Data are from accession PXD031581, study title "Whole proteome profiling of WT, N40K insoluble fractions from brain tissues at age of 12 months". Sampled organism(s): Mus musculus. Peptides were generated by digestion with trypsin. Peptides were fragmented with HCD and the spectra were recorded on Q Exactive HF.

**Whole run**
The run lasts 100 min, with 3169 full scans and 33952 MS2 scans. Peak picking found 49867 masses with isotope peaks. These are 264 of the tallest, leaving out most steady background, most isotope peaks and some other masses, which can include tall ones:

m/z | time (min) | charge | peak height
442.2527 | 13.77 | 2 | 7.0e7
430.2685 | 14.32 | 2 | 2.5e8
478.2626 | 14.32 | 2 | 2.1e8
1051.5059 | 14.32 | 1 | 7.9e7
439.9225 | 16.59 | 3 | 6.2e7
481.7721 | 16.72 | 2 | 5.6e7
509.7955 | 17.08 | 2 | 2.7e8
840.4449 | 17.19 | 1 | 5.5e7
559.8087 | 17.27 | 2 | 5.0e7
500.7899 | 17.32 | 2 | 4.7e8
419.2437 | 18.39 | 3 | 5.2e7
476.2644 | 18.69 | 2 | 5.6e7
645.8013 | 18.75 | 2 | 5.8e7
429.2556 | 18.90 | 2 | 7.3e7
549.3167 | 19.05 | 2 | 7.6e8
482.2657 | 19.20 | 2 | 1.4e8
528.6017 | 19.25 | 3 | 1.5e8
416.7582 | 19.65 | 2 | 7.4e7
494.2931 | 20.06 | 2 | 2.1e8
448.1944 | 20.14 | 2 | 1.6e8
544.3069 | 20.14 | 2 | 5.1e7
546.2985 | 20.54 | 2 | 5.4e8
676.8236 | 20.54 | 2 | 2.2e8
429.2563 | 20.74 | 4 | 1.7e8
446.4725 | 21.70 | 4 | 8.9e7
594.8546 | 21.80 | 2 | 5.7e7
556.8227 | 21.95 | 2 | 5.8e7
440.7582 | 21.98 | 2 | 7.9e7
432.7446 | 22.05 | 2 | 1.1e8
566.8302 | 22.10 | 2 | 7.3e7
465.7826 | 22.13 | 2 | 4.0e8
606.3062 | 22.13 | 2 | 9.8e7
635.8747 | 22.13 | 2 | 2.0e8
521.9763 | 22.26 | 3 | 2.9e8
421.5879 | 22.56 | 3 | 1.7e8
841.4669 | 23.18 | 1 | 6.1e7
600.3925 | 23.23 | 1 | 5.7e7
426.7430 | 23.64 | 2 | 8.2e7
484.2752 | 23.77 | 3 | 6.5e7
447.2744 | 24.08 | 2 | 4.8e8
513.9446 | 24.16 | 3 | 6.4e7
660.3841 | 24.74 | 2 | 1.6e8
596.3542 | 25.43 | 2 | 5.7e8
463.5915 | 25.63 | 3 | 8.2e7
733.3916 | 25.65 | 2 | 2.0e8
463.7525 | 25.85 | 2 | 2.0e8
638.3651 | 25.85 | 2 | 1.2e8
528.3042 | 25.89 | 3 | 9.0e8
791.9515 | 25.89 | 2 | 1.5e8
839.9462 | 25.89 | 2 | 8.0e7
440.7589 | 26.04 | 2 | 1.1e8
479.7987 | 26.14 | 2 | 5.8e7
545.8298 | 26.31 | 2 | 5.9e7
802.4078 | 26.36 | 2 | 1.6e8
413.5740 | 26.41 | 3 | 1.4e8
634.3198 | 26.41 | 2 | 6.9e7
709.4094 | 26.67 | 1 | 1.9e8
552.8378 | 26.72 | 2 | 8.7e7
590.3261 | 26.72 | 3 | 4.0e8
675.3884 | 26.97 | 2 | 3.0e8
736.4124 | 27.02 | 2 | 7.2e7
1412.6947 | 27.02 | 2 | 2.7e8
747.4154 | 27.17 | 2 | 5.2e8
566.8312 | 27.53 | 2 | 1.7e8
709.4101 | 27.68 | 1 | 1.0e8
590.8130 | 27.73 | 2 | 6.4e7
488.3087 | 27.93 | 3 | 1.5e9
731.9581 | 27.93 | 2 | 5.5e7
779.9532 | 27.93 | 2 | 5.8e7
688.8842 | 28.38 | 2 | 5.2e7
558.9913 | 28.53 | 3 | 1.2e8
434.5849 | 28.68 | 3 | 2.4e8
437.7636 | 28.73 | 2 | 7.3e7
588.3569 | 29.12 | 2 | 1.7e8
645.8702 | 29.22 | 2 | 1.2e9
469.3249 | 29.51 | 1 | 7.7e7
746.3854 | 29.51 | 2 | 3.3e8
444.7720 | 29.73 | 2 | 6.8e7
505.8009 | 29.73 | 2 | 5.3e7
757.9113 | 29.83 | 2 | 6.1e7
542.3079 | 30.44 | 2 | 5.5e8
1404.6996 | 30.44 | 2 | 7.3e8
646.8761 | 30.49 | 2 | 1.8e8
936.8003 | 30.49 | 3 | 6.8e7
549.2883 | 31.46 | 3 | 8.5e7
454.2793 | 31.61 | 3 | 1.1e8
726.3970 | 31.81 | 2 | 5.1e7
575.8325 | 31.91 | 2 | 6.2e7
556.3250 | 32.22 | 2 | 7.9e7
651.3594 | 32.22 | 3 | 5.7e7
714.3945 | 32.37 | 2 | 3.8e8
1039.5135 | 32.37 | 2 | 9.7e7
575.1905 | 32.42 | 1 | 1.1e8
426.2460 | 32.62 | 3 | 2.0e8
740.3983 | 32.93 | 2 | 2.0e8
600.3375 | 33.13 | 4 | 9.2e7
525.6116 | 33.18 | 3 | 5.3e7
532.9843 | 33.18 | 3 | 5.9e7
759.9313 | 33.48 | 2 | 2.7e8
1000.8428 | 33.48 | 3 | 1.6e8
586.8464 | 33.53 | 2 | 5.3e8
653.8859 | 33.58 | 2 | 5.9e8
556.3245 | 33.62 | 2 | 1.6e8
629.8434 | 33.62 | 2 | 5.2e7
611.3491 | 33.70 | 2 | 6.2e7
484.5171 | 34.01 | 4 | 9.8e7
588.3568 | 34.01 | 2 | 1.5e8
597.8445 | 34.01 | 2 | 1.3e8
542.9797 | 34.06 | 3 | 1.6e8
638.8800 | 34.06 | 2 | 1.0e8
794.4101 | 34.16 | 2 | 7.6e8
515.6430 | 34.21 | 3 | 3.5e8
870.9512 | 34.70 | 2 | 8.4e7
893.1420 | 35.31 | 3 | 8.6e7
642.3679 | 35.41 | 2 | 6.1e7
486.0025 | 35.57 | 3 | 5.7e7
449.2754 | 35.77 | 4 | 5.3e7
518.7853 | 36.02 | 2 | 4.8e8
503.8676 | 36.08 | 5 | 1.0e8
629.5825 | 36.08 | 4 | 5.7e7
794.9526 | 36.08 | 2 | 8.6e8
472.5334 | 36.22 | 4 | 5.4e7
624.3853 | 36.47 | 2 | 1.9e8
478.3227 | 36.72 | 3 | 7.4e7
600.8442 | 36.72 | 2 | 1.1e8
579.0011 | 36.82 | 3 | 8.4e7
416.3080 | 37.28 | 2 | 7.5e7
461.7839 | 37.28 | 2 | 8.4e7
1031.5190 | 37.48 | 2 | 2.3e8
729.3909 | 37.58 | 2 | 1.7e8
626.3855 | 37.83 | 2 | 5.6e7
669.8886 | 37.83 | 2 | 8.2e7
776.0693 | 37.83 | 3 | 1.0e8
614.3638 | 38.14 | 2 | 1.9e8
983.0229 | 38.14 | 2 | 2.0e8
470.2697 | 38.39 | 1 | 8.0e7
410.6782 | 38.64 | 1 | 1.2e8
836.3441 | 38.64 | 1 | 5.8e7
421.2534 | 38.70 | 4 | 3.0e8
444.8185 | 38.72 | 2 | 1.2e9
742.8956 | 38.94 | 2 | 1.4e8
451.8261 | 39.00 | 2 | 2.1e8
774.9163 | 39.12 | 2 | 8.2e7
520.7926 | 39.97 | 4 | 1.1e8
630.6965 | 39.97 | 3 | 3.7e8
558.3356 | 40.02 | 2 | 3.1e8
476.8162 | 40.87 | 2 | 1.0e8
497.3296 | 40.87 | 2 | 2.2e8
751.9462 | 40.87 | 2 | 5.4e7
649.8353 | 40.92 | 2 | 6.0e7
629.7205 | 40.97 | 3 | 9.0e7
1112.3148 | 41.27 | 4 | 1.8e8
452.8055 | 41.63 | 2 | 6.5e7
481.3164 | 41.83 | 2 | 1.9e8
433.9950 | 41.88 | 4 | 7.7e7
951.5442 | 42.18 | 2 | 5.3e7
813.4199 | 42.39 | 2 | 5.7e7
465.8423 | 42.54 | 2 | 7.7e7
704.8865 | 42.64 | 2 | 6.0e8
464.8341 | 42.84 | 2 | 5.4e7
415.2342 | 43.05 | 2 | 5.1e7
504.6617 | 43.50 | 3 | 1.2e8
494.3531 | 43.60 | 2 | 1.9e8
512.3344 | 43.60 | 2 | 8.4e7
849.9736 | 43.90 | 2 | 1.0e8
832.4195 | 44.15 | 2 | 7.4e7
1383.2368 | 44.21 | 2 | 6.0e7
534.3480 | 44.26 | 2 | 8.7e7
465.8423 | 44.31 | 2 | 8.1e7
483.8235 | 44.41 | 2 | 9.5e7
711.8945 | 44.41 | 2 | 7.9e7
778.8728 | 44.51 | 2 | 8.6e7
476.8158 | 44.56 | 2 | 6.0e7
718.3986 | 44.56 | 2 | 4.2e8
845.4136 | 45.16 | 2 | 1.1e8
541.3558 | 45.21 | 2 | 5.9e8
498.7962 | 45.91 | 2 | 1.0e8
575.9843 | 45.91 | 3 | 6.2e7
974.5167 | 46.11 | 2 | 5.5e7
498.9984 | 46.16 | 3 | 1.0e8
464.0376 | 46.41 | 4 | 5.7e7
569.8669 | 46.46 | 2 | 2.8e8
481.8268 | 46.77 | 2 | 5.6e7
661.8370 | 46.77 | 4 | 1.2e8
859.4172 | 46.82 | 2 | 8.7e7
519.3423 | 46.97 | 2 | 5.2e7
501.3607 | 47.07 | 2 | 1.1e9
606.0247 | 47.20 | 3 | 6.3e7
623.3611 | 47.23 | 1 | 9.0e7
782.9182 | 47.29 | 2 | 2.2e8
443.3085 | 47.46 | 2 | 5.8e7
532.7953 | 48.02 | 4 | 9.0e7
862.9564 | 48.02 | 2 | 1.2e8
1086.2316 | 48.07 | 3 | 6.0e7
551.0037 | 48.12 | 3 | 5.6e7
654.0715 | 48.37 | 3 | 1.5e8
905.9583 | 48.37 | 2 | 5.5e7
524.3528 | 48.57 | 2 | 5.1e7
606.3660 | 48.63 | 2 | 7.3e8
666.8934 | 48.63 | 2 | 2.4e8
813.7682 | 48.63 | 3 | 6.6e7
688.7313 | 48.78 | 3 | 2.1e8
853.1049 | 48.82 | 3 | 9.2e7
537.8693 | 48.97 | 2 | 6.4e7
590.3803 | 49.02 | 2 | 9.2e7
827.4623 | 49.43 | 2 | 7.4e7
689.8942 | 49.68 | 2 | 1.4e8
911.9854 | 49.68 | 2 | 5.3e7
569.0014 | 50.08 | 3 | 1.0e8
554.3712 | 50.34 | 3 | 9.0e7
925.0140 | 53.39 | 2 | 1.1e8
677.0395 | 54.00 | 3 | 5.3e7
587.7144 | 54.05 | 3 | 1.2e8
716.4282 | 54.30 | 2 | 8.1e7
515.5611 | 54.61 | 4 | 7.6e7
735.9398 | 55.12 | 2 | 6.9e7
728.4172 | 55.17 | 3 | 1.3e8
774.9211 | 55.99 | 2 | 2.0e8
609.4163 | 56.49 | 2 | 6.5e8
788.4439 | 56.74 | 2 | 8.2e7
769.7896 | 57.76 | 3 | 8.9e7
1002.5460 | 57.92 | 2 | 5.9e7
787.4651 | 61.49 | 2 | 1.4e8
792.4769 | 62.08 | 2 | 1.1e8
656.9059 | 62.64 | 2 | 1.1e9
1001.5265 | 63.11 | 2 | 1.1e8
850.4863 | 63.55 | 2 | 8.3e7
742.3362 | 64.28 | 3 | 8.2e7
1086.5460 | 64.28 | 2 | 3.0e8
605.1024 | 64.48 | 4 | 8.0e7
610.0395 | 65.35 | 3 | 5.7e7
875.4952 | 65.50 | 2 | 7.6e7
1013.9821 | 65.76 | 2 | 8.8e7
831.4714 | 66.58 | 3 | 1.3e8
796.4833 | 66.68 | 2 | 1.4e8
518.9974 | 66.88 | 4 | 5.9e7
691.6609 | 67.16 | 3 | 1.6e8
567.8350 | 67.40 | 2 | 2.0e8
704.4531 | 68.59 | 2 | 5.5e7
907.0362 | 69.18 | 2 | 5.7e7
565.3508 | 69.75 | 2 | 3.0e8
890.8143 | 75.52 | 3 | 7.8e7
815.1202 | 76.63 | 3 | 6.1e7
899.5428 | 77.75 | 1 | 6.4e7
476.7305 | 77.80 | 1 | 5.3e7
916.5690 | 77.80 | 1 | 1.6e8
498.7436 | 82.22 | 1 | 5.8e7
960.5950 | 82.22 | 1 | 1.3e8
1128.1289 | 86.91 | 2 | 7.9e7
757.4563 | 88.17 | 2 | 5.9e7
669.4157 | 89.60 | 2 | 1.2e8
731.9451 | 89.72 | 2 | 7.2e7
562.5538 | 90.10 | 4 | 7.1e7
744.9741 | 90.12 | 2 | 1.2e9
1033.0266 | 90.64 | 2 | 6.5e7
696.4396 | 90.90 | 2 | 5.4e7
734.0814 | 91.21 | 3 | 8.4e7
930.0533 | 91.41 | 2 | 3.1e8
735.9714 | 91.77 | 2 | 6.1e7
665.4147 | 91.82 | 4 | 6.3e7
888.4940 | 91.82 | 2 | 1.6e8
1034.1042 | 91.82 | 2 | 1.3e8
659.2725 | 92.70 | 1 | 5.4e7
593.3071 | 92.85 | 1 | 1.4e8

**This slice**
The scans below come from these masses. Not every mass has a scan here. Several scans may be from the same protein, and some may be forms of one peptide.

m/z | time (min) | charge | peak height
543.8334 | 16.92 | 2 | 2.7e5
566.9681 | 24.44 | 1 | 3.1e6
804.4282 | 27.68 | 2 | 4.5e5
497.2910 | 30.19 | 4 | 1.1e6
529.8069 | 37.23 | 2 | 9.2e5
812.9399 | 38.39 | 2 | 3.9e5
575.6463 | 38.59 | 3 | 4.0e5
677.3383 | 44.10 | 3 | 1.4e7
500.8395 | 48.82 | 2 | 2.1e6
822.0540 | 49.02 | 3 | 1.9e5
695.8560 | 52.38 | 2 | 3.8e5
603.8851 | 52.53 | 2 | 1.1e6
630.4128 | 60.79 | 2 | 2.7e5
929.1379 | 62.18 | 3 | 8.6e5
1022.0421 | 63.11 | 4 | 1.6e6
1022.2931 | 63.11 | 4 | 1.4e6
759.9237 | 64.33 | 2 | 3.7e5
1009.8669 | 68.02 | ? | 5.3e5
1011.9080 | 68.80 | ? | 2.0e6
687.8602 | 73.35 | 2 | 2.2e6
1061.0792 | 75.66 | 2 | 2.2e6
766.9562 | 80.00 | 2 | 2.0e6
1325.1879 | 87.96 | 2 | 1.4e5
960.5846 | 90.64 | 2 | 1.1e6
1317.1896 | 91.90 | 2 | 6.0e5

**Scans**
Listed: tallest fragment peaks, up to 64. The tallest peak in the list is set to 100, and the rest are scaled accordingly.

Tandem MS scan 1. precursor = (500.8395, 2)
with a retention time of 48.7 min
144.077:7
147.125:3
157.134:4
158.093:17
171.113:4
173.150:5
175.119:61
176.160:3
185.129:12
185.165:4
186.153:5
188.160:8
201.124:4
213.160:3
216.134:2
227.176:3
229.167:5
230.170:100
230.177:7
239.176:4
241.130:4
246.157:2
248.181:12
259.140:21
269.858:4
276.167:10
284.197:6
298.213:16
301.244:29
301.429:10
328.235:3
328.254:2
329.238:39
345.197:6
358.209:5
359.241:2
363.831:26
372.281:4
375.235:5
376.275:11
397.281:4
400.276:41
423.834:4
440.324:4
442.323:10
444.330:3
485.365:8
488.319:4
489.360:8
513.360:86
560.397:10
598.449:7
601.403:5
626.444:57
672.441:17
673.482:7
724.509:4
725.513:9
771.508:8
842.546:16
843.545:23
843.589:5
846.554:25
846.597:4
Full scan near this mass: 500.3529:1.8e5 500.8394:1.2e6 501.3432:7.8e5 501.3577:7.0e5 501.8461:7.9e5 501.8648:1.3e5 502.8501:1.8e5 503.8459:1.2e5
Putative peptide: (tmt)-VALLVTR - high
From: 5-oxoprolinase (Oplah, Q8K010)
Peak labels: y1 +R 175.119 | y2 +T 276.167 | y3 +V 375.235 | y4 +L 488.319 | y5 +L 601.403 | y6 +A 672.441 | b1 +(tmt)-V 329.238 | b2 +A 400.276 | b3 +L 513.360 | b4 +L 626.444 | b5 +V 725.513 | y1-NH3 158.093 | y2-NH3 259.140 | y3-NH3 358.209 | a1 301.244 | a2 372.281 | a3 485.365 | a4 598.449 | int(AL-CO) 157.134 | int(AL) 185.129 | int(LV-CO) 185.165 | int(VT) 201.124 | int(LV) 213.160 | int(LL) 227.176 | int(ALL) 298.213 | int(ALLV) 397.281 | tag ion 230.170

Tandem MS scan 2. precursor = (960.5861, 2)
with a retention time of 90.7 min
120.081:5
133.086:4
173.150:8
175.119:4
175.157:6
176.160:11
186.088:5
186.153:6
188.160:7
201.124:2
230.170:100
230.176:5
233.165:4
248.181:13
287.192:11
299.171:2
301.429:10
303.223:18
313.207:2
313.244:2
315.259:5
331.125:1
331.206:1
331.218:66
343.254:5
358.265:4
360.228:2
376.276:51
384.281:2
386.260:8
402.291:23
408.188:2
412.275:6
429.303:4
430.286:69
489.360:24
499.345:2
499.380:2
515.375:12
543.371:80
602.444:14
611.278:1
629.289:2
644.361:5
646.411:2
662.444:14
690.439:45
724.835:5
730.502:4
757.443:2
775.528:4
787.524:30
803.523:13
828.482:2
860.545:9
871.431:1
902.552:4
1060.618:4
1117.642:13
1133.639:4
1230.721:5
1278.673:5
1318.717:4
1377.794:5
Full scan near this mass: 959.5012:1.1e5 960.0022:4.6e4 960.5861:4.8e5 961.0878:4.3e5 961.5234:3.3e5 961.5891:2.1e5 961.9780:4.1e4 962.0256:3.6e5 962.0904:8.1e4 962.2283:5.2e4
Putative peptide: (tmt)-TVLFLGTGDGQLLK(tmt) - high
From: Plexin-C1 (Plxnc1, Q9QZC2)
Peak labels: y1 +K(tmt) 376.276 | y2 +L 489.360 | y3 +L 602.444 | y4 +Q 730.502 | y5 +G 787.524 | y6 +D 902.552 | y8 +TG 1060.618 | y9 +G 1117.642 | y10 +L 1230.721 | y11 +F 1377.794 | b1 +(tmt)-T 331.218 | b2 +V 430.286 | b3 +L 543.371 | b4 +F 690.439 | b5 +L 803.523 | b6 +G 860.545 | b9 +TGD 1133.639 | b11 +GQ 1318.717 | y1-H2O 358.265 | b2-H2O 412.275 | a1 303.223 | a2 402.291 | a3 515.375 | a4 662.444 | a5 775.528 | int(GQ) 186.088 | int(GQL) 299.171 | int(GTGD) 331.125 | int(VLF) 360.228 | Imm-F 120.081 | tag ion 230.170
Probably co-isolated: (tmt)-IWDLAQQVSLNSYR/2 at m/z 961.52, with y1 175.119 | b3 644.361 | b4 757.443 | b5 828.482 | y11 1278.673

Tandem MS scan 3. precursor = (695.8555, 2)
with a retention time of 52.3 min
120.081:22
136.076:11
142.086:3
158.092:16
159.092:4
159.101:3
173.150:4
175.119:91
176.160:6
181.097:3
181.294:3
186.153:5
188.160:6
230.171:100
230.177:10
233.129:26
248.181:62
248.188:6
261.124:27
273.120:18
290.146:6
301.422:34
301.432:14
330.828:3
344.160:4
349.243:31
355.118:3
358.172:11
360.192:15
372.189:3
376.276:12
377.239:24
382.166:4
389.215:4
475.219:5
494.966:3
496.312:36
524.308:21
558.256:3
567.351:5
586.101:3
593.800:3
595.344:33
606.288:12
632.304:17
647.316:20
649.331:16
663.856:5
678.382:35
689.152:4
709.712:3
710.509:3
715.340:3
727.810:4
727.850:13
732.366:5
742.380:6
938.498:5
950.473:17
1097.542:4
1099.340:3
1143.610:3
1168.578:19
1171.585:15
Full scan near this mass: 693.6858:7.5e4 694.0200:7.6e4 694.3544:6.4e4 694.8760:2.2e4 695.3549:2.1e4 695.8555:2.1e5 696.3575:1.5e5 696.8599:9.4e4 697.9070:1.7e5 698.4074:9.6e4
Putative peptide: (tmt)-FFAM(ox)PYVDR - high
From: Large ribosomal subunit protein uL29m (Mrpl47, Q8K2Y7)
Peak labels: y1 +R 175.119 | y2 +D 290.146 | y3 +V 389.215 | y5 +PY 649.331 | b1 +(tmt)-F 377.239 | b2 +F 524.308 | b3 +A 595.344 | b4 +M(ox) 742.380 | y1-NH3 158.092 | y2-NH3 273.120 | y3-NH3 372.189 | y5-NH3 632.304 | y6-CH4SO 732.366 | y8-CH4SO 950.473 | b4-CH4SO 678.382 | b6-CH4SO 938.498 | a1 349.243 | a2 496.312 | a3 567.351 | parent-CH4SO++ 663.856 | int(PYV) 360.192 | int(PYVD) 475.219 | Imm-F 120.081 | Imm-Y 136.076 | tag ion 230.171

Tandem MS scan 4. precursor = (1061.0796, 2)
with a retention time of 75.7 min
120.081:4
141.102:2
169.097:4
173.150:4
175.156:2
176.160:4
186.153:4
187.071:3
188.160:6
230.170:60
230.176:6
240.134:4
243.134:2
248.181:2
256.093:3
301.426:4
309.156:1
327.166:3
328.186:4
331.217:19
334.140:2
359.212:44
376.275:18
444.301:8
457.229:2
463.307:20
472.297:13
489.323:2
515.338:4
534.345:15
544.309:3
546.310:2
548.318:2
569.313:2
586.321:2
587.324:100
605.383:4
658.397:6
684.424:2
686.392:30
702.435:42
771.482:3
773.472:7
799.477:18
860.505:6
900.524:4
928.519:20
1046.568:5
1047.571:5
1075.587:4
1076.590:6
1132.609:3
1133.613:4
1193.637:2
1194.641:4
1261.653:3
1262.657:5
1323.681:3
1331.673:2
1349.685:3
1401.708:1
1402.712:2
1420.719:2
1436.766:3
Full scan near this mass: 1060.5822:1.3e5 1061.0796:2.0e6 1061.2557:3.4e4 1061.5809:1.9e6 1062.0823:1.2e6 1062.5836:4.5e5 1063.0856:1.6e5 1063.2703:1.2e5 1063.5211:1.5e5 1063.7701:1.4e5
Putative peptide: (tmt)-EIDVLEFGESAPAASK(tmt) - high
From: Paralemmin-1 (Palm, Q9Z0P4)
Peak labels: y1 +K(tmt) 376.275 | y2 +S 463.307 | y3 +A 534.345 | y4 +A 605.383 | y5 +P 702.435 | y6 +A 773.472 | y7 +S 860.505 | y9 +GE 1046.568 | y10 +F 1193.637 | b1 +(tmt)-E 359.212 | b2 +I 472.297 | b3 +D 587.324 | b4 +V 686.392 | b5 +L 799.477 | b6 +E 928.519 | b7 +F 1075.587 | b8 +G 1132.609 | b9 +E 1261.653 | y5-H2O 684.424 | b3-H2O 569.313 | b11-H2O 1401.708 | a1 331.217 | a2 444.301 | a4 658.397 | a5 771.482 | a6 900.524 | int(AP-CO) 141.102 | int(AP) 169.097 | int(GE) 187.071 | int(APA) 240.134 | int(LE) 243.134 | int(SAPA) 327.166 | int(IDV) 328.186 | int(EFG) 334.140 | int(DVLE) 457.229 | Imm-F 120.081 | tag ion 230.170 | y9 isotope 1047.571 | b8 isotope 1133.613 | b11-H2O isotope 1402.712

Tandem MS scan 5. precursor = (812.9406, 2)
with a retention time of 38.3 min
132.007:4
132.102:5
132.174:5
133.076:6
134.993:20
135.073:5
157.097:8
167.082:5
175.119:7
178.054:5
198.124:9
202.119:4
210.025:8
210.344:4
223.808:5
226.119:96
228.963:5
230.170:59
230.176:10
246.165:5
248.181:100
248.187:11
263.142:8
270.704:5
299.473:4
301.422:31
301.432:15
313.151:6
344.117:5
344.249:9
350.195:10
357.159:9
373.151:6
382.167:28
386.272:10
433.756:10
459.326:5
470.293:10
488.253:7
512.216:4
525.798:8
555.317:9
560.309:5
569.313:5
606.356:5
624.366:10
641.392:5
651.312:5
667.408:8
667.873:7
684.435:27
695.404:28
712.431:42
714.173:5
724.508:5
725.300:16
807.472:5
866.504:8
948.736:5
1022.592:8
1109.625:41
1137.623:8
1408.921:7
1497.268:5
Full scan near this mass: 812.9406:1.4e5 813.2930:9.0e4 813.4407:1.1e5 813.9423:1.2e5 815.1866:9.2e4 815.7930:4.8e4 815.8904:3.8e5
Putative peptide: (tmt)-RTPGAPGPSSPQML - fairly high
From: Glutamate receptor interacting protein 2 (Grip2, G3XA20)
Peak labels: y1 +L 132.102 | y2 +M 263.142 | y4 +PQ 488.253 | b1 +(tmt)-R 386.272 | b4 +TPG 641.392 | b5 +A 712.431 | b7 +PG 866.504 | b7++ 433.756 | b9++ +PS 525.798 | b10 +S 1137.623 | b10++ 569.313 | b2-NH3 470.293 | b4-NH3 624.366 | b5-NH3 695.404 | b10-H2O++ 560.309 | a2 459.326 | a5 684.435 | a10 1109.625 | int(PGA) 226.119 | int(SPQ) 313.151 | int(PQM) 357.159 | tag ion 230.170

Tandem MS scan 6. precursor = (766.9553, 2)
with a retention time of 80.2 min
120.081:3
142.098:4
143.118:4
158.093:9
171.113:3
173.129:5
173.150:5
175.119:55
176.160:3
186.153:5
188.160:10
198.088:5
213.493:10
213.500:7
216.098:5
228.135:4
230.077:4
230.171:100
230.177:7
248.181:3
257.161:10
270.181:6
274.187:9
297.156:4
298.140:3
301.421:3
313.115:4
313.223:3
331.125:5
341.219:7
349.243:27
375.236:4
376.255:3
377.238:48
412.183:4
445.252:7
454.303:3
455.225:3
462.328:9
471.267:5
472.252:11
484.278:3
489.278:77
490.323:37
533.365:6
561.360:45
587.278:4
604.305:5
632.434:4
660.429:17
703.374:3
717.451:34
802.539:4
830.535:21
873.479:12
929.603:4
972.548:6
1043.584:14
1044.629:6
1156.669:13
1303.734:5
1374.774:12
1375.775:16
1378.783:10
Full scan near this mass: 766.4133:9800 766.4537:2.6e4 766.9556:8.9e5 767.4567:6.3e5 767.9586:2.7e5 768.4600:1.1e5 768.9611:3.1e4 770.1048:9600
Putative peptide: (tmt)-FLAVGLVDNTVR - high
From: Splicing factor 3B subunit 3 (Sf3b3, Q921M3)
Peak labels: y1 +R 175.119 | y2 +V 274.187 | y3 +T 375.236 | y4 +N 489.278 | y5 +D 604.305 | y6 +V 703.374 | y8 +GL 873.479 | y9 +V 972.548 | y10 +A 1043.584 | y11 +L 1156.669 | b1 +(tmt)-F 377.238 | b2 +L 490.323 | b3 +A 561.360 | b4 +V 660.429 | b5 +G 717.451 | b6 +L 830.535 | b7 +V 929.603 | b8 +D 1044.629 | y1-NH3 158.093 | y2-NH3 257.161 | y4-H2O 471.267 | y4-NH3 472.252 | y5-NH3 587.278 | a1 349.243 | a2 462.328 | a3 533.365 | a4 632.434 | a6 802.539 | int(AV-CO) 143.118 | int(AV) 171.113 | int(NT-H2O) 198.088 | int(NT) 216.098 | int(AVG) 228.135 | int(DN) 230.077 | int(VGL) 270.181 | int(DNT-H2O) 313.115 | int(DNT) 331.125 | int(LAVG) 341.219 | Imm-F 120.081 | tag ion 230.171

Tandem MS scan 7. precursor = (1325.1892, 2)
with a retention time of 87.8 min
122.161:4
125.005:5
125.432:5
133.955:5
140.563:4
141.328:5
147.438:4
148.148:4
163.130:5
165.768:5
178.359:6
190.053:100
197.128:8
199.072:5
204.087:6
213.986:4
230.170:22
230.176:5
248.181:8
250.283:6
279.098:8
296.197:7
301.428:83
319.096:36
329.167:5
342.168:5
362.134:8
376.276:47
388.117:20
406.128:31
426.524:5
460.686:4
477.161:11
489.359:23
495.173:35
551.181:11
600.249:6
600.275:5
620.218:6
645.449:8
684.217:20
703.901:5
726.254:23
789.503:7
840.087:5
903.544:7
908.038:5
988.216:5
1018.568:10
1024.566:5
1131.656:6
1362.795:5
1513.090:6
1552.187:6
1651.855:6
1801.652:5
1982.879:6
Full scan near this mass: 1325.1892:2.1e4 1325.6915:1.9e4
Putative peptide: (ac)-M(ox)ESYDIIANQPVVIDNGSGVIK(tmt) - high
From: Beta-centractin (Actr1b, Q8R5C5)
Peak labels: y1 +K(tmt) 376.276 | y2 +I 489.359 | y4 +GV 645.449 | y6 +GS 789.503 | y7 +N 903.544 | y8 +D 1018.568 | y9 +I 1131.656 | b1 +(ac)-M(ox) 190.053 | b2 +E 319.096 | b3 +S 406.128 | b5 +YD 684.217 | b3-H2O 388.117 | b4-H2O 551.181 | b5-CH4SO 620.218 | int(PV) 197.128 | int(YD) 279.098 | int(PVV) 296.197 | int(ESYD) 495.173 | tag ion 230.170

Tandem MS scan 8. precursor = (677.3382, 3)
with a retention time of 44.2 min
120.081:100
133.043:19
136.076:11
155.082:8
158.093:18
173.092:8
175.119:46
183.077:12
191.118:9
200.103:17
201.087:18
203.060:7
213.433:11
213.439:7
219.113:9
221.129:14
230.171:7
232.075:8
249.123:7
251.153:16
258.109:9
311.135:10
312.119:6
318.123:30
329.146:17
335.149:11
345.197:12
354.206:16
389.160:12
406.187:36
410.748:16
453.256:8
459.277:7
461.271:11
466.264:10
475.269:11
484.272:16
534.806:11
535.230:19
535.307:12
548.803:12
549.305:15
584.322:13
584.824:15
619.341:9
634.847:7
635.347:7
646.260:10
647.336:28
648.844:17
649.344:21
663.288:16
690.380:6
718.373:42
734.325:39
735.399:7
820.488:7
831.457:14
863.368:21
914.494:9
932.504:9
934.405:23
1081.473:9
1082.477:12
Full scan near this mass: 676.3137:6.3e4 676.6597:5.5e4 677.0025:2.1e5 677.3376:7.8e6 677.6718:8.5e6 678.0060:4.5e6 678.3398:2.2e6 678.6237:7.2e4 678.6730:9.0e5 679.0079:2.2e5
Putative peptide: (tmt)-DRYALTFAEAQEAC(cam)R - high
From: Neurocan core protein (Ncan, P55066)
Peak labels: y1 +R 175.119 | y2 +C(cam) 335.149 | y3 +A 406.187 | y4 +E 535.230 | y5 +Q 663.288 | y6 +A 734.325 | y7 +E 863.368 | y8 +A 934.405 | y9 +F 1081.473 | b1 +(tmt)-D 345.197 | b2++ +R 251.153 | b4 +YA 735.399 | b6++ +LT 475.269 | b7++ +F 548.803 | b8++ +A 584.322 | b9++ +E 648.844 | y1-NH3 158.093 | y2-NH3 318.123 | y3-NH3 389.160 | y5-NH3 646.260 | b2-NH3 484.272 | b3-NH3 647.336 | b4-NH3 718.373 | b5-NH3 831.457 | b6-NH3 932.504 | b6-H2O++ 466.264 | int(AE-CO) 173.092 | int(AE-H2O) 183.077 | int(FA-CO) 191.118 | int(AQ) 200.103 | int(AE) 201.087 | int(FA) 219.113 | int(TF-CO) 221.129 | int(AC(cam)) 232.075 | int(TF) 249.123 | int(QE) 258.109 | int(EAQ-H2O) 311.135 | int(EAQ) 329.146 | Imm-F 120.081 | Imm-C(cam) 133.043 | Imm-Y 136.076 | tag ion 230.171 | b7++ isotope 549.305 | b8++ isotope 584.824 | b9++ isotope 649.344 | y9 isotope 1082.477

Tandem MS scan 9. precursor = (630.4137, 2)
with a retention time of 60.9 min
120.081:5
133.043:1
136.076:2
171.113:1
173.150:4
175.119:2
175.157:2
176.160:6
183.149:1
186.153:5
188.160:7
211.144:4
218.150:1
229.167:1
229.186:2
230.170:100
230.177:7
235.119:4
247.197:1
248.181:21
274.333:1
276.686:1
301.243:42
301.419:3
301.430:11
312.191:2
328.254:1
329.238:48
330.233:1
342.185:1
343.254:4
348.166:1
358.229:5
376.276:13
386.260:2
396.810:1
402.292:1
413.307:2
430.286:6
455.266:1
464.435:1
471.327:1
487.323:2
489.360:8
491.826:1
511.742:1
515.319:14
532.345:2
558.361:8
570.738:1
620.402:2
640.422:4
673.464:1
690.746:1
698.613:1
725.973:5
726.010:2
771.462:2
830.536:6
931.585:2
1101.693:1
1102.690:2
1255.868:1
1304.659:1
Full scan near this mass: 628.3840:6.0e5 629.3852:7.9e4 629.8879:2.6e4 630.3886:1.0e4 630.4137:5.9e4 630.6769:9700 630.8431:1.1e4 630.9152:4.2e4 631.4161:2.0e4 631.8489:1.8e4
Putative peptide: (tmt)-VTPLMIK(tmt) - low or (tmt)-VTPIMLK(tmt) - low
From: Olfactory receptor 5P80 (Or5p80, Q8VG42) (or a close relative)
Peak labels (best match): y1 +K(tmt) 376.276 | y2 +I 489.360 | y3 +M 620.402 | y5 +PL 830.536 | y6 +T 931.585 | b1 +(tmt)-V 329.238 | b2 +T 430.286 | b4 +PL 640.422 | b5 +M 771.462 | a1 301.243 | a2 402.292 | int(TPL) 312.191 | int(PLM) 342.185 | int(PLMI) 455.266 | tag ion 230.170

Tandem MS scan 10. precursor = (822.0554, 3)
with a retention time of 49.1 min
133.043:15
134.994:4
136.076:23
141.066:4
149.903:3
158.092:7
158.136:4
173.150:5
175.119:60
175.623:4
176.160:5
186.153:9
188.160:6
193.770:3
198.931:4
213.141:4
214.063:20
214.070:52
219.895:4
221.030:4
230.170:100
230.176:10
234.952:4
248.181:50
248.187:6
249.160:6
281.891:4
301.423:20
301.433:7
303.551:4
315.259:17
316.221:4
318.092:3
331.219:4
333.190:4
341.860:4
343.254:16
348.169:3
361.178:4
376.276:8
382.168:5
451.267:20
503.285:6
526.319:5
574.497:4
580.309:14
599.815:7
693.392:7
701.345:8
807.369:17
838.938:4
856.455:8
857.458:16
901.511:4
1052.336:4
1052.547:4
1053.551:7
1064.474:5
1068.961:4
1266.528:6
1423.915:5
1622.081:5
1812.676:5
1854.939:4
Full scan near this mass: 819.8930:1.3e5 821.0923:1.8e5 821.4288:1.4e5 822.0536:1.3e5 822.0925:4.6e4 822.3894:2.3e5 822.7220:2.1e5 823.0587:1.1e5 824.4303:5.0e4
Putative peptide: (tmt)-LC(cam)SC(cam)GAADSDEGRYIEYIR - high
From: Proton myo-inositol cotransporter (Slc2a13, Q3UHK1)
Peak labels: y1 +R 175.119 | y3 +YI 451.267 | y4 +E 580.309 | y5 +I 693.392 | y6 +Y 856.455 | y9++ +EGR 599.815 | b1 +(tmt)-L 343.254 | b2 +C(cam) 503.285 | b5 +SC(cam)G 807.369 | b8 +AAD 1064.474 | b10 +SD 1266.528 | y1-NH3 158.092 | y8-NH3 1052.547 | a1 315.259 | int(DSD) 318.092 | Imm-C(cam) 133.043 | Imm-Y 136.076 | tag ion 230.170

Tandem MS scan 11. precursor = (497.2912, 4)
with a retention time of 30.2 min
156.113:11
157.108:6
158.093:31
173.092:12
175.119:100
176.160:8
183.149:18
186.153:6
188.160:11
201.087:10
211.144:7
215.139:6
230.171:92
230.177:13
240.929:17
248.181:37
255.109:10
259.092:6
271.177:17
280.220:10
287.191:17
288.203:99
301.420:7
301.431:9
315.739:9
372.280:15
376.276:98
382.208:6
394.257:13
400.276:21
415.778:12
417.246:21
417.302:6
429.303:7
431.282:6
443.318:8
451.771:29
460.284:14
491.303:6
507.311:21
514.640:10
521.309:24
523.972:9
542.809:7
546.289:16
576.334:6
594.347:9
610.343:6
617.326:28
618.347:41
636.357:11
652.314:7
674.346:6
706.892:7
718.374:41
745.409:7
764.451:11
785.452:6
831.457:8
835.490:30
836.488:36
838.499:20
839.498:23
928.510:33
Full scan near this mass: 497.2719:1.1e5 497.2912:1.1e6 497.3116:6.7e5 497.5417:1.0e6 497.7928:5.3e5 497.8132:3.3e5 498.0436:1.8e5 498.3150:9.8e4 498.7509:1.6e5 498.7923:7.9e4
Putative peptide: (tmt)-K(tmt)AEDRPLTAEELR - high
From: Protein SPT2 homolog (Spty2d1, Q68FG3)
Peak labels: y1 +R 175.119 | y2 +L 288.203 | y3 +E 417.246 | y4 +E 546.289 | y5 +A 617.326 | y6 +T 718.374 | y7 +L 831.457 | y8 +P 928.510 | y9++ +R 542.809 | b3++ +(tmt)-K(tmt)AE 394.257 | b4++ +D 451.771 | b10++ 785.452 | b10+++ 523.972 | y1-H2O 157.108 | y1-NH3 158.093 | y2-NH3 271.177 | b5-NH3++ 521.309 | tag ion 230.171

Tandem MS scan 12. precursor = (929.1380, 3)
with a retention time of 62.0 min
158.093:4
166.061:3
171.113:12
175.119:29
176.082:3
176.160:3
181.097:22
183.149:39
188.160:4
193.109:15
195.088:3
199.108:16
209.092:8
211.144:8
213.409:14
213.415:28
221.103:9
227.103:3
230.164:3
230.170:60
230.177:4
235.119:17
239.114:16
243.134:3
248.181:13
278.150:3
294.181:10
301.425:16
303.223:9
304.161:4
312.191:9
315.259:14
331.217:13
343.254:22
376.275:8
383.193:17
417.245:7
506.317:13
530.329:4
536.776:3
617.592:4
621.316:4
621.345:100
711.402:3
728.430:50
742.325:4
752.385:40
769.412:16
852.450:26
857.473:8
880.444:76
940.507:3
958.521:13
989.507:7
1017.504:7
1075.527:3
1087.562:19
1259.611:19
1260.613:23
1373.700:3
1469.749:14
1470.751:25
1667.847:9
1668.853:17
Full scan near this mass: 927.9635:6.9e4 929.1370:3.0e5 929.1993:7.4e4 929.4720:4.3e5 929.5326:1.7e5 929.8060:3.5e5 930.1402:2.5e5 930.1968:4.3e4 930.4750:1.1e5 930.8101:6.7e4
Putative peptide: (tmt)-LYDMQHTPTPIGDETEPTIIER - high
From: GATOR2 complex protein MIOS (Mios, Q8VE19)
Peak labels: y1 +R 175.119 | y2 +E 304.161 | y3 +I 417.245 | y4 +I 530.329 | y6 +PT 728.430 | y7 +E 857.473 | y8 +T 958.521 | y9 +E 1087.562 | y11 +GD 1259.611 | y13 +PI 1469.749 | y15 +PT 1667.847 | b1 +(tmt)-L 343.254 | b2 +Y 506.317 | b3 +D 621.345 | b4 +M 752.385 | b5 +Q 880.444 | b6 +H 1017.504 | y1-NH3 158.093 | y6-NH3 711.402 | y8-H2O 940.507 | a1 315.259 | a5 852.450 | a6 989.507 | int(IG) 171.113 | int(TP-H2O) 181.097 | int(PI-CO) 183.149 | int(TP) 199.108 | int(EP-H2O) 209.092 | int(PI) 211.144 | int(HT-H2O) 221.103 | int(EP) 227.103 | int(HT) 239.114 | int(IE) 243.134 | int(TPI-H2O) 294.181 | int(TPI) 312.191 | int(PIGD) 383.193 | tag ion 230.170 | y11 isotope 1260.613 | y13 isotope 1470.751

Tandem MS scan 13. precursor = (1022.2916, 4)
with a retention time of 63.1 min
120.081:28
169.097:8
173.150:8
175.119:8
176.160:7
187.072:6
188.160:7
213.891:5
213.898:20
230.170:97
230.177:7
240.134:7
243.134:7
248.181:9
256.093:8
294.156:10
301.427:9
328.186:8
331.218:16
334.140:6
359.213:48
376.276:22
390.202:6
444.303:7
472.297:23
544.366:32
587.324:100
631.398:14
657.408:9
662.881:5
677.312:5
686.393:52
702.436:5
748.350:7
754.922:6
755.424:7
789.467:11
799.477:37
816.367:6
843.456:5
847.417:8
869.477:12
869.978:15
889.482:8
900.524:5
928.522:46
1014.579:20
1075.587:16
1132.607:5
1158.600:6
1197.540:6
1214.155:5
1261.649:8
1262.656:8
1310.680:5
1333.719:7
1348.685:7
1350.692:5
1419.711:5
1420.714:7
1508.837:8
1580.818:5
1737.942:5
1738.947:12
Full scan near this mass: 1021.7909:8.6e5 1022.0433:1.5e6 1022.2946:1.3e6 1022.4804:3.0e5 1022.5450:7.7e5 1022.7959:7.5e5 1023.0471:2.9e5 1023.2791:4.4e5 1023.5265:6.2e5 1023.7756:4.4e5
Putative peptide: (tmt)-EIDVLEFGESAPAASK(tmt)EN(deam)SAAPSPGRPQSASPAK(tmt) via the M+2 peak - medium or (tmt)-EIDVLEFGESAPAASK(tmt)ENSAAPSPGRPQSASPAK(tmt) via the M+3 peak - very low
From: Paralemmin-1 (Palm, Q9Z0P4)
Peak labels (best match): y1 +K(tmt) 376.276 | y3 +PA 544.366 | y4 +S 631.398 | y5 +A 702.436 | y6 +S 789.467 | y8 +PQ 1014.579 | y11++ +PGR 662.881 | y13 +PS 1508.837 | y13++ 754.922 | y16 +SAA 1737.942 | y16++ 869.477 | b1 +(tmt)-E 359.213 | b2 +I 472.297 | b3 +D 587.324 | b4 +V 686.393 | b5 +L 799.477 | b6 +E 928.522 | b7 +F 1075.587 | b8 +G 1132.607 | b9 +E 1261.649 | b10 +S 1348.685 | b11 +A 1419.711 | b24-NH3++ 1420.714 | a1 331.218 | a2 444.303 | a6 900.524 | int(AP) 169.097 | int(GE) 187.072 | int(APA) 240.134 | int(LE) 243.134 | int(IDV) 328.186 | int(EFG) 334.140 | int(LEF) 390.202 | Imm-F 120.081 | tag ion 230.170 | y13++ isotope 755.424 | y16++ isotope 869.978 | b9 isotope 1262.656 | y16 isotope 1738.947

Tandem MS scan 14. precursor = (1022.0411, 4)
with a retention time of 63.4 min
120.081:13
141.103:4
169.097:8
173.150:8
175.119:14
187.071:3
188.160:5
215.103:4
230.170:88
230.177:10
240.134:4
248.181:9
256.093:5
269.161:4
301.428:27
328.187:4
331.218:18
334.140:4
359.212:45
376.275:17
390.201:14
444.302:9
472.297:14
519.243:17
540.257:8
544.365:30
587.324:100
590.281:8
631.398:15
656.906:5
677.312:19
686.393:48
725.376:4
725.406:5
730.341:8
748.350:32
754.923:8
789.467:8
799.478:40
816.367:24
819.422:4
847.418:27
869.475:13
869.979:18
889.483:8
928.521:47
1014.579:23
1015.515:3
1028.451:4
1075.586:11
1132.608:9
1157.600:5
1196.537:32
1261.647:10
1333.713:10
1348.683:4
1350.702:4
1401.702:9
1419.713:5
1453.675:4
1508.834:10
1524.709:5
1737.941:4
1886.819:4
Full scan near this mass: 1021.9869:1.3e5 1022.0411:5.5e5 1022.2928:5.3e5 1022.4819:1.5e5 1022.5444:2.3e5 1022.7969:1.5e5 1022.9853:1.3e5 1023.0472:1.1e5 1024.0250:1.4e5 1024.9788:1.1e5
Putative peptide: (tmt)-EIDVLEFGESAPAASK(tmt)EN(deam)SAAPSPGRPQSASPAK(tmt) via the M+1 peak - fairly high or (tmt)-EIDVLEFGESAPAASK(tmt)ENSAAPSPGRPQSASPAK(tmt) via the M+2 peak - very low
From: Paralemmin-1 (Palm, Q9Z0P4)
Peak labels (best match): y1 +K(tmt) 376.275 | y3 +PA 544.365 | y4 +S 631.398 | y6 +SA 789.467 | y8 +PQ 1014.579 | y13 1508.834 | y13++ 754.923 | y16 +SAA 1737.941 | y16++ 869.475 | b1 +(tmt)-E 359.212 | b2 +I 472.297 | b3 +D 587.324 | b4 +V 686.393 | b5 +L 799.478 | b6 +E 928.521 | b7 +F 1075.586 | b8 +G 1132.608 | b9 +E 1261.647 | b10 +S 1348.683 | b11 +A 1419.713 | b11-H2O 1401.702 | a1 331.218 | a2 444.302 | int(AP-CO) 141.103 | int(AP) 169.097 | int(GE) 187.071 | int(DV) 215.103 | int(APA) 240.134 | int(IDV) 328.187 | int(EFG) 334.140 | int(LEF) 390.201 | Imm-F 120.081 | tag ion 230.170 | y16++ isotope 869.979

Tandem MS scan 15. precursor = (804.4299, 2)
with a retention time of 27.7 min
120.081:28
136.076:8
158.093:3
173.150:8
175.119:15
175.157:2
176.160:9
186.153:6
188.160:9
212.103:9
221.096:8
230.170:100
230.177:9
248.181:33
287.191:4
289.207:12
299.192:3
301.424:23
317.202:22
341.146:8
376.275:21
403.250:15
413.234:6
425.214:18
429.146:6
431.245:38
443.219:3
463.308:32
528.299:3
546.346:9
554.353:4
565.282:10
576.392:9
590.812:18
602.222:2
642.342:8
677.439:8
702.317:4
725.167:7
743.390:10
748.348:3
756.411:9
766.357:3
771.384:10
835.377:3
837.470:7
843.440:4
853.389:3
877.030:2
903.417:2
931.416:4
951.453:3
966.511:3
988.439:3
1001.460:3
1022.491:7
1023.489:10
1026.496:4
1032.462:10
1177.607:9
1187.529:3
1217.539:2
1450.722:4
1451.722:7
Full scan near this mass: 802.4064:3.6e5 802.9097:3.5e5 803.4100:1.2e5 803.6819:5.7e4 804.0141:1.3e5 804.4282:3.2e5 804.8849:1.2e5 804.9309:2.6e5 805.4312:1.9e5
Putative peptide: (tmt)-SNPNEC(cam)TISK(tmt) - high
From: 5-hydroxytryptamine receptor 1A (Htr1a, Q64264)
Peak labels: y1 +K(tmt) 376.275 | y2 +S 463.308 | y3 +I 576.392 | y4 +T 677.439 | y5 +C(cam) 837.470 | y6 +E 966.511 | y8 +PN 1177.607 | b1 +(tmt)-S 317.202 | b2 +N 431.245 | b3 +P 528.299 | b4 +N 642.342 | b5 +E 771.384 | b6 +C(cam) 931.416 | b7 +T 1032.462 | b2-H2O 413.234 | a1 289.207 | a2 403.250 | a5 743.390 | a6 903.417 | int(PNE) 341.146 | int(PNEC(cam)T) 602.222 | tag ion 230.170

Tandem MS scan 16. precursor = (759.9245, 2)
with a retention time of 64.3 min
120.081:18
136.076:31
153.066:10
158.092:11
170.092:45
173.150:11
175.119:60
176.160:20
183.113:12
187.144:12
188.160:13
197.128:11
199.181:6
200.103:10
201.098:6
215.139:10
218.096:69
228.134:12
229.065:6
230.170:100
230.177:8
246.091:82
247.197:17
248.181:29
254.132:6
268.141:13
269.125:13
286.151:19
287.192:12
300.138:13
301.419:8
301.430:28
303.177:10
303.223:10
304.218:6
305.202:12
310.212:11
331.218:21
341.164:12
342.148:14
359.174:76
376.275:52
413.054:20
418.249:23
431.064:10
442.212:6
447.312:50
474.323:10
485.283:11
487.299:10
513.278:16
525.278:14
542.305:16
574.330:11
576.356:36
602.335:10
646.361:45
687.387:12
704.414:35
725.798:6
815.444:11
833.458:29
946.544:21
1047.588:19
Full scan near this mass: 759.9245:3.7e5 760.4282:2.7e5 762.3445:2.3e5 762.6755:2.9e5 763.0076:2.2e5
Putative peptide: NMLLTLEQEAK(tmt) - high
From: Large ribosomal subunit protein uL29m (Mrpl47, Q8K2Y7)
Peak labels: y1 +K(tmt) 376.275 | y2 +A 447.312 | y3 +E 576.356 | y4 +Q 704.414 | y5 +E 833.458 | y6 +L 946.544 | y7 +T 1047.588 | b2 +NM 246.091 | b3 +L 359.174 | y4-NH3 687.387 | b2-NH3 229.065 | b3-H2O 341.164 | b3-NH3 342.148 | a2 218.096 | tag ion 230.170

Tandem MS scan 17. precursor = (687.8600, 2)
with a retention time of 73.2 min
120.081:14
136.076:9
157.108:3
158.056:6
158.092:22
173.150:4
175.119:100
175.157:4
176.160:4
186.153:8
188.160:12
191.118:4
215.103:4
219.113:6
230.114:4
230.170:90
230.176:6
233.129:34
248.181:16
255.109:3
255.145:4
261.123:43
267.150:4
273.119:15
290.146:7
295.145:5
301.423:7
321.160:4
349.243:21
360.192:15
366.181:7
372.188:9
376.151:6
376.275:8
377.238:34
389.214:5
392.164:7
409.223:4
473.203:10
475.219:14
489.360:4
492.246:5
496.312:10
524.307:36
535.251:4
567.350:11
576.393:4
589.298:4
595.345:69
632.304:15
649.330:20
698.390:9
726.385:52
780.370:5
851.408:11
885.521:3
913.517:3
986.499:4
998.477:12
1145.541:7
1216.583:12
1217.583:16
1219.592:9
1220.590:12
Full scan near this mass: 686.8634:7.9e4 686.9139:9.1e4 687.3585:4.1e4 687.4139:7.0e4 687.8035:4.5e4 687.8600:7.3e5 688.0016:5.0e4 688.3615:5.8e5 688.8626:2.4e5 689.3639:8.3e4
Against scan 3, this peptide measures about 15.99 Da lighter. Recurring here: that scan's b1, b2, b3, y1, y2, y3 and y5. Shifted by that mass: scan 3's b4 to 726.385.
Putative peptide: (tmt)-FFAMPYVDR - high
From: Large ribosomal subunit protein uL29m (Mrpl47, Q8K2Y7)
Peak labels: y1 +R 175.119 | y2 +D 290.146 | y3 +V 389.214 | y5 +PY 649.330 | y6 +M 780.370 | y7 +A 851.408 | y8 +F 998.477 | b1 +(tmt)-F 377.238 | b2 +F 524.307 | b3 +A 595.345 | b4 +M 726.385 | b6 +PY 986.499 | y1-H2O 157.108 | y1-NH3 158.092 | y2-NH3 273.119 | y3-NH3 372.188 | y4-NH3 535.251 | y5-NH3 632.304 | a1 349.243 | a2 496.312 | a3 567.350 | a4 698.390 | int(FA-CO) 191.118 | int(VD) 215.103 | int(FA) 219.113 | int(PY-CO) 233.129 | int(PY) 261.123 | int(PYV) 360.192 | int(MPY) 392.164 | int(PYVD) 475.219 | Imm-F 120.081 | Imm-Y 136.076 | tag ion 230.170

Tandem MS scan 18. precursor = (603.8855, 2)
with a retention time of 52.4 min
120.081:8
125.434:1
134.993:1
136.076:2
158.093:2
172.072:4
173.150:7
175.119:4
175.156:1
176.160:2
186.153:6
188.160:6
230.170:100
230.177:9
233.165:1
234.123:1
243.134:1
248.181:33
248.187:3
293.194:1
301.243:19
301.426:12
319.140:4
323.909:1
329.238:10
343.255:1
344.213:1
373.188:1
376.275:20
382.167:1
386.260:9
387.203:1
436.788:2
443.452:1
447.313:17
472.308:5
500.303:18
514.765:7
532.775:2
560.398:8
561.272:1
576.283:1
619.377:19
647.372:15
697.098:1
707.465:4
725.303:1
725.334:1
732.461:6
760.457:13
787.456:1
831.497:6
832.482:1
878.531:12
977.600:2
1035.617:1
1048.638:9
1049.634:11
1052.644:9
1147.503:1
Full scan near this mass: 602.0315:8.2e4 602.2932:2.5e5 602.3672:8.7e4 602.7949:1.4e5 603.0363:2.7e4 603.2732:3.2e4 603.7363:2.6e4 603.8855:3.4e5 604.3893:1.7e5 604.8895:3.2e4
Putative peptide: (tmt)-VGNFLAK(tmt) - high
From: WD repeat-containing protein 81 (Wdr81, Q5ND34)
Peak labels: y1 +K(tmt) 376.275 | y2 +A 447.313 | y3 +L 560.398 | y4 +F 707.465 | y6 +GN 878.531 | b1 +(tmt)-V 329.238 | b2 +G 386.260 | b3 +N 500.303 | b4 +F 647.372 | b5 +L 760.457 | b6 +A 831.497 | a1 301.243 | a3 472.308 | a4 619.377 | a5 732.461 | int(GNF) 319.140 | Imm-F 120.081 | tag ion 230.170

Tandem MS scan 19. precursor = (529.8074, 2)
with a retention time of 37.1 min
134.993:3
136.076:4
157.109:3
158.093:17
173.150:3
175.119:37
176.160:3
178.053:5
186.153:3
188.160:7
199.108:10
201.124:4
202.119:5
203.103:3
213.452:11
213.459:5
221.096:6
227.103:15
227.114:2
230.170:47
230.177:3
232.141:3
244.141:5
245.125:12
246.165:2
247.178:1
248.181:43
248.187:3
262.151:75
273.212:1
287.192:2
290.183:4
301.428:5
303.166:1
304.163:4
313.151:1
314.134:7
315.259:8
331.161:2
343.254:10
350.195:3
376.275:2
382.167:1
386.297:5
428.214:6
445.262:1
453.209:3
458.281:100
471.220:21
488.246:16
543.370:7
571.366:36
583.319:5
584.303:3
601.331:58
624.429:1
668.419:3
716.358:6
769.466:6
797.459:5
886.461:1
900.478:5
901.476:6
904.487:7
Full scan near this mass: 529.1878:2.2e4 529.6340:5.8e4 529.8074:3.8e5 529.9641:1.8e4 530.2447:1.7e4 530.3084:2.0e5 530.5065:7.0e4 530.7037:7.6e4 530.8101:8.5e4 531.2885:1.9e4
Putative peptide: (tmt)-LDIPESR - high
From: Plexin-B2 (Plxnb2, B2RXS4)
Peak labels: y1 +R 175.119 | y2 +S 262.151 | y4 +PE 488.246 | y5 +I 601.331 | y6 +D 716.358 | b1 +(tmt)-L 343.254 | b2 +D 458.281 | b3 +I 571.366 | b4 +P 668.419 | b5 +E 797.459 | y1-H2O 157.109 | y1-NH3 158.093 | y2-H2O 244.141 | y2-NH3 245.125 | y4-NH3 471.220 | y5-H2O 583.319 | y5-NH3 584.303 | a1 315.259 | a3 543.370 | a5 769.466 | int(PE-CO) 199.108 | int(PE) 227.103 | int(PES) 314.134 | tag ion 230.170

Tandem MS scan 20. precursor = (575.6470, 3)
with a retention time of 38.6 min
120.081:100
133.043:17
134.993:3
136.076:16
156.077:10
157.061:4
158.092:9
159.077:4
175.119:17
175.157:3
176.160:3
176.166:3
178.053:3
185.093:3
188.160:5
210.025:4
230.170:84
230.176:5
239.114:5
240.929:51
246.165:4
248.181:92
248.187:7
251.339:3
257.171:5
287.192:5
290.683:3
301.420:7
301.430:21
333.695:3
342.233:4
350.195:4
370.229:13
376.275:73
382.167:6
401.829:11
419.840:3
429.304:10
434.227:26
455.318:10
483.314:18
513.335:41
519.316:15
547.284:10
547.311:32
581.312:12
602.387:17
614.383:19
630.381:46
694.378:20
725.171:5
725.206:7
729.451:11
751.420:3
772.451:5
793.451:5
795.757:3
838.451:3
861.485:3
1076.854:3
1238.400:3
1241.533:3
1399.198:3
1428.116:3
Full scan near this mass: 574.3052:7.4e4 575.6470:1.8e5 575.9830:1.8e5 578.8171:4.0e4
Putative peptide: (tmt)-GM(ox)IFVC(cam)SATHK(tmt) - high
From: Splicing factor 3B subunit 3 (Sf3b3, Q921M3)
Peak labels: y1 +K(tmt) 376.275 | y2 +H 513.335 | y2++ 257.171 | y3 +T 614.383 | y5 +SA 772.451 | b1 +(tmt)-G 287.192 | b2 +M(ox) 434.227 | b3 +I 547.311 | b4 +F 694.378 | b5 +V 793.451 | b2-CH4SO 370.229 | b3-CH4SO 483.314 | b4-CH4SO 630.381 | b5-CH4SO 729.451 | a3 519.316 | Imm-F 120.081 | Imm-C(cam) 133.043 | tag ion 230.170

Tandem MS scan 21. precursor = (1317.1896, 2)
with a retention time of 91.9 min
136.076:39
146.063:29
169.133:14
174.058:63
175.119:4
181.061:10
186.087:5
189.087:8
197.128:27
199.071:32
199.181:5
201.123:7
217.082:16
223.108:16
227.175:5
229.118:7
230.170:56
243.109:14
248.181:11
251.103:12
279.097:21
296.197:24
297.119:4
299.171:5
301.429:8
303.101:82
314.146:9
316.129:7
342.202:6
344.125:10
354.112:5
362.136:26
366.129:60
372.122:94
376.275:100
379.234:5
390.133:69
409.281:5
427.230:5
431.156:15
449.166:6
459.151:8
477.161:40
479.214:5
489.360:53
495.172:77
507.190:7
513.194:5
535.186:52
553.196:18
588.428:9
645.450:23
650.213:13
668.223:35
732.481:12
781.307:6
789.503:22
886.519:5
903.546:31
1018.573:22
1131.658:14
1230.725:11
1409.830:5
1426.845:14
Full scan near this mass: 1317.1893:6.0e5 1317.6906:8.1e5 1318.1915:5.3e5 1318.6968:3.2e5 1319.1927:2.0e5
Against scan 7, the neutral mass is about 16.00 Da lighter. Recurring here: that scan's y1, y2, y4, y6, y7, y8 and y9. Moved by the same mass: that scan's b1 to 174.058, b2 to 303.101, b3 to 390.133, b5 to 668.223.
Putative peptide: (ac)-MESYDIIANQPVVIDNGSGVIK(tmt) - high
From: Beta-centractin (Actr1b, Q8R5C5)
Peak labels: y1 +K(tmt) 376.275 | y2 +I 489.360 | y3 +V 588.428 | y4 +G 645.450 | y5 +S 732.481 | y6 +G 789.503 | y7 +N 903.546 | y8 +D 1018.573 | y9 +I 1131.658 | y10 +V 1230.725 | y12 +PV 1426.845 | b1 +(ac)-M 174.058 | b2 +E 303.101 | b3 +S 390.133 | b4 +Y 553.196 | b5 +D 668.223 | b6 +I 781.307 | y7-NH3 886.519 | y12-NH3 1409.830 | b3-H2O 372.122 | b4-H2O 535.186 | b5-H2O 650.213 | a1 146.063 | a3 362.136 | int(PV-CO) 169.133 | int(AN) 186.087 | int(ES-CO) 189.087 | int(PV) 197.128 | int(ES-H2O) 199.071 | int(II-CO) 199.181 | int(DI-CO) 201.123 | int(ES) 217.082 | int(SY-CO) 223.108 | int(II) 227.175 | int(DI) 229.118 | int(NQ) 243.109 | int(SY) 251.103 | int(YD) 279.097 | int(PVV) 296.197 | int(IAN) 299.171 | int(ANQ) 314.146 | int(DII) 342.202 | int(SYD) 366.129 | int(PVVI) 409.281 | int(IANQ) 427.230 | int(SYDI) 479.214 | int(ESYD) 495.172 | Imm-Y 136.076 | tag ion 230.170

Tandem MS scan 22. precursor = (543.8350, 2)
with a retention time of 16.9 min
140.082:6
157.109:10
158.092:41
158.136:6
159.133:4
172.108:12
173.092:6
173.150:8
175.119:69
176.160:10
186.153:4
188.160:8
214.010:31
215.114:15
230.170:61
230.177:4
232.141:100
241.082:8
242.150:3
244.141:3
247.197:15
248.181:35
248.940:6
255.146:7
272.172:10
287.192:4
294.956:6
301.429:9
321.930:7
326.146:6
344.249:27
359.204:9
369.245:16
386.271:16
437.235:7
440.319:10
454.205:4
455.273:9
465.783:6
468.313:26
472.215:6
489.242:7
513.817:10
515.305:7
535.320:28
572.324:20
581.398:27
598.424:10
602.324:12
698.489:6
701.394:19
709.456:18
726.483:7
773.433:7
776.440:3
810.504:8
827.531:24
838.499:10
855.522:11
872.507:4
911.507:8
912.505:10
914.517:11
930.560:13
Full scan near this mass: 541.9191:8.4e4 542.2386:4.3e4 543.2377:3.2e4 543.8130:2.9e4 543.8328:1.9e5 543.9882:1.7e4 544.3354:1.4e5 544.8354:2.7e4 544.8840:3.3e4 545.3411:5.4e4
Putative peptide: (tmt)-RVIQEGR - high
From: AH receptor-interacting protein (Aip, O08915)
Peak labels: y1 +R 175.119 | y2 +G 232.141 | y4 +QE 489.242 | y5 +I 602.324 | y6 +V 701.394 | b1 +(tmt)-R 386.271 | b3 +VI 598.424 | b4 +Q 726.483 | b5 +E 855.522 | y1-H2O 157.109 | y1-NH3 158.092 | y2-NH3 215.114 | y4-NH3 472.215 | b2-NH3 468.313 | b3-NH3 581.398 | b4-NH3 709.456 | b5-NH3 838.499 | a4 698.489 | a5 827.531 | parent-NH3++ 535.320 | int(IQ) 242.150 | tag ion 230.170

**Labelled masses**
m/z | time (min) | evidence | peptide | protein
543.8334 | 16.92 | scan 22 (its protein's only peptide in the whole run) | (tmt)-RVIQEGR | Aip (rests on one peptide)
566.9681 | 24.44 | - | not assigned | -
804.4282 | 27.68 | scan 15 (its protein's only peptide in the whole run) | (tmt)-SNPNEC(cam)TISK(tmt) | Htr1a (rests on one peptide)
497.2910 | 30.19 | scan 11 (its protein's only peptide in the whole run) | (tmt)-K(tmt)AEDRPLTAEELR | Spty2d1 (rests on one peptide)
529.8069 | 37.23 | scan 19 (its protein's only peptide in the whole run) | (tmt)-LDIPESR | Plxnb2 (rests on one peptide)
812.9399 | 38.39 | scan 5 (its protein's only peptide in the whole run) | (tmt)-RTPGAPGPSSPQML | Grip2 (rests on one peptide)
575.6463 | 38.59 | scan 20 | (tmt)-GM(ox)IFVC(cam)SATHK(tmt) | Sf3b3
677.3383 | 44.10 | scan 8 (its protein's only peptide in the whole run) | (tmt)-DRYALTFAEAQEAC(cam)R | Ncan (rests on one peptide)
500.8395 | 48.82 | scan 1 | (tmt)-VALLVTR | Oplah
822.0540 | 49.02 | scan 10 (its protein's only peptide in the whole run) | (tmt)-LC(cam)SC(cam)GAADSDEGRYIEYIR | Slc2a13 (rests on one peptide)
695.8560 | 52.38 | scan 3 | (tmt)-FFAM(ox)PYVDR | Mrpl47
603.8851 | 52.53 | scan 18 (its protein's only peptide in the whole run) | (tmt)-VGNFLAK(tmt) | Wdr81 (rests on one peptide)
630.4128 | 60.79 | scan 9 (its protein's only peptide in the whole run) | (tmt)-VTPLMIK(tmt) (I or L uncertain) | Or5p80 (or a close relative) (rests on one peptide)
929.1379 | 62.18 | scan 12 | (tmt)-LYDMQHTPTPIGDETEPTIIER | Mios
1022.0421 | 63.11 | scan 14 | (tmt)-EIDVLEFGESAPAASK(tmt)EN(deam)SAAPSPGRPQSASPAK(tmt) via the M+1 peak | Palm
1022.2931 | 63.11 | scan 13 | (tmt)-EIDVLEFGESAPAASK(tmt)EN(deam)SAAPSPGRPQSASPAK(tmt) via the M+2 peak (uncertain) | Palm
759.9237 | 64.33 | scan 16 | NMLLTLEQEAK(tmt) | Mrpl47
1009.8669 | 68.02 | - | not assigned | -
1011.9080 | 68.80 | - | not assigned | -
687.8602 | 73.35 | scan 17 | (tmt)-FFAMPYVDR | Mrpl47
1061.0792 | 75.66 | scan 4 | (tmt)-EIDVLEFGESAPAASK(tmt) | Palm
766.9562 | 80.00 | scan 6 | (tmt)-FLAVGLVDNTVR | Sf3b3
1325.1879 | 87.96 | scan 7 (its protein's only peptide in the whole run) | (ac)-M(ox)ESYDIIANQPVVIDNGSGVIK(tmt) | Actr1b (rests on one peptide)
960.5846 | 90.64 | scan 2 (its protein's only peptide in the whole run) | (tmt)-TVLFLGTGDGQLLK(tmt) | Plxnc1 (rests on one peptide)
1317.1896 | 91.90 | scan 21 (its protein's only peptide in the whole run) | (ac)-MESYDIIANQPVVIDNGSGVIK(tmt) | Actr1b (rests on one peptide)

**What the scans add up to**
- Scans 3, 16 and 17: 2 peptides of Large ribosomal subunit protein uL29m (Mrpl47, Q8K2Y7). These scans cover residues 112-122 and 201-209 of its 252 residues.
- Scans 4, 13 and 14: 2 peptides of Paralemmin-1 (Palm, Q9Z0P4). These scans cover residues 94-127 of its 383 residues.
- Scans 6 and 20: 2 peptides of Splicing factor 3B subunit 3 (Sf3b3, Q921M3). These scans cover residues 284-294 and 604-615 of its 1217 residues.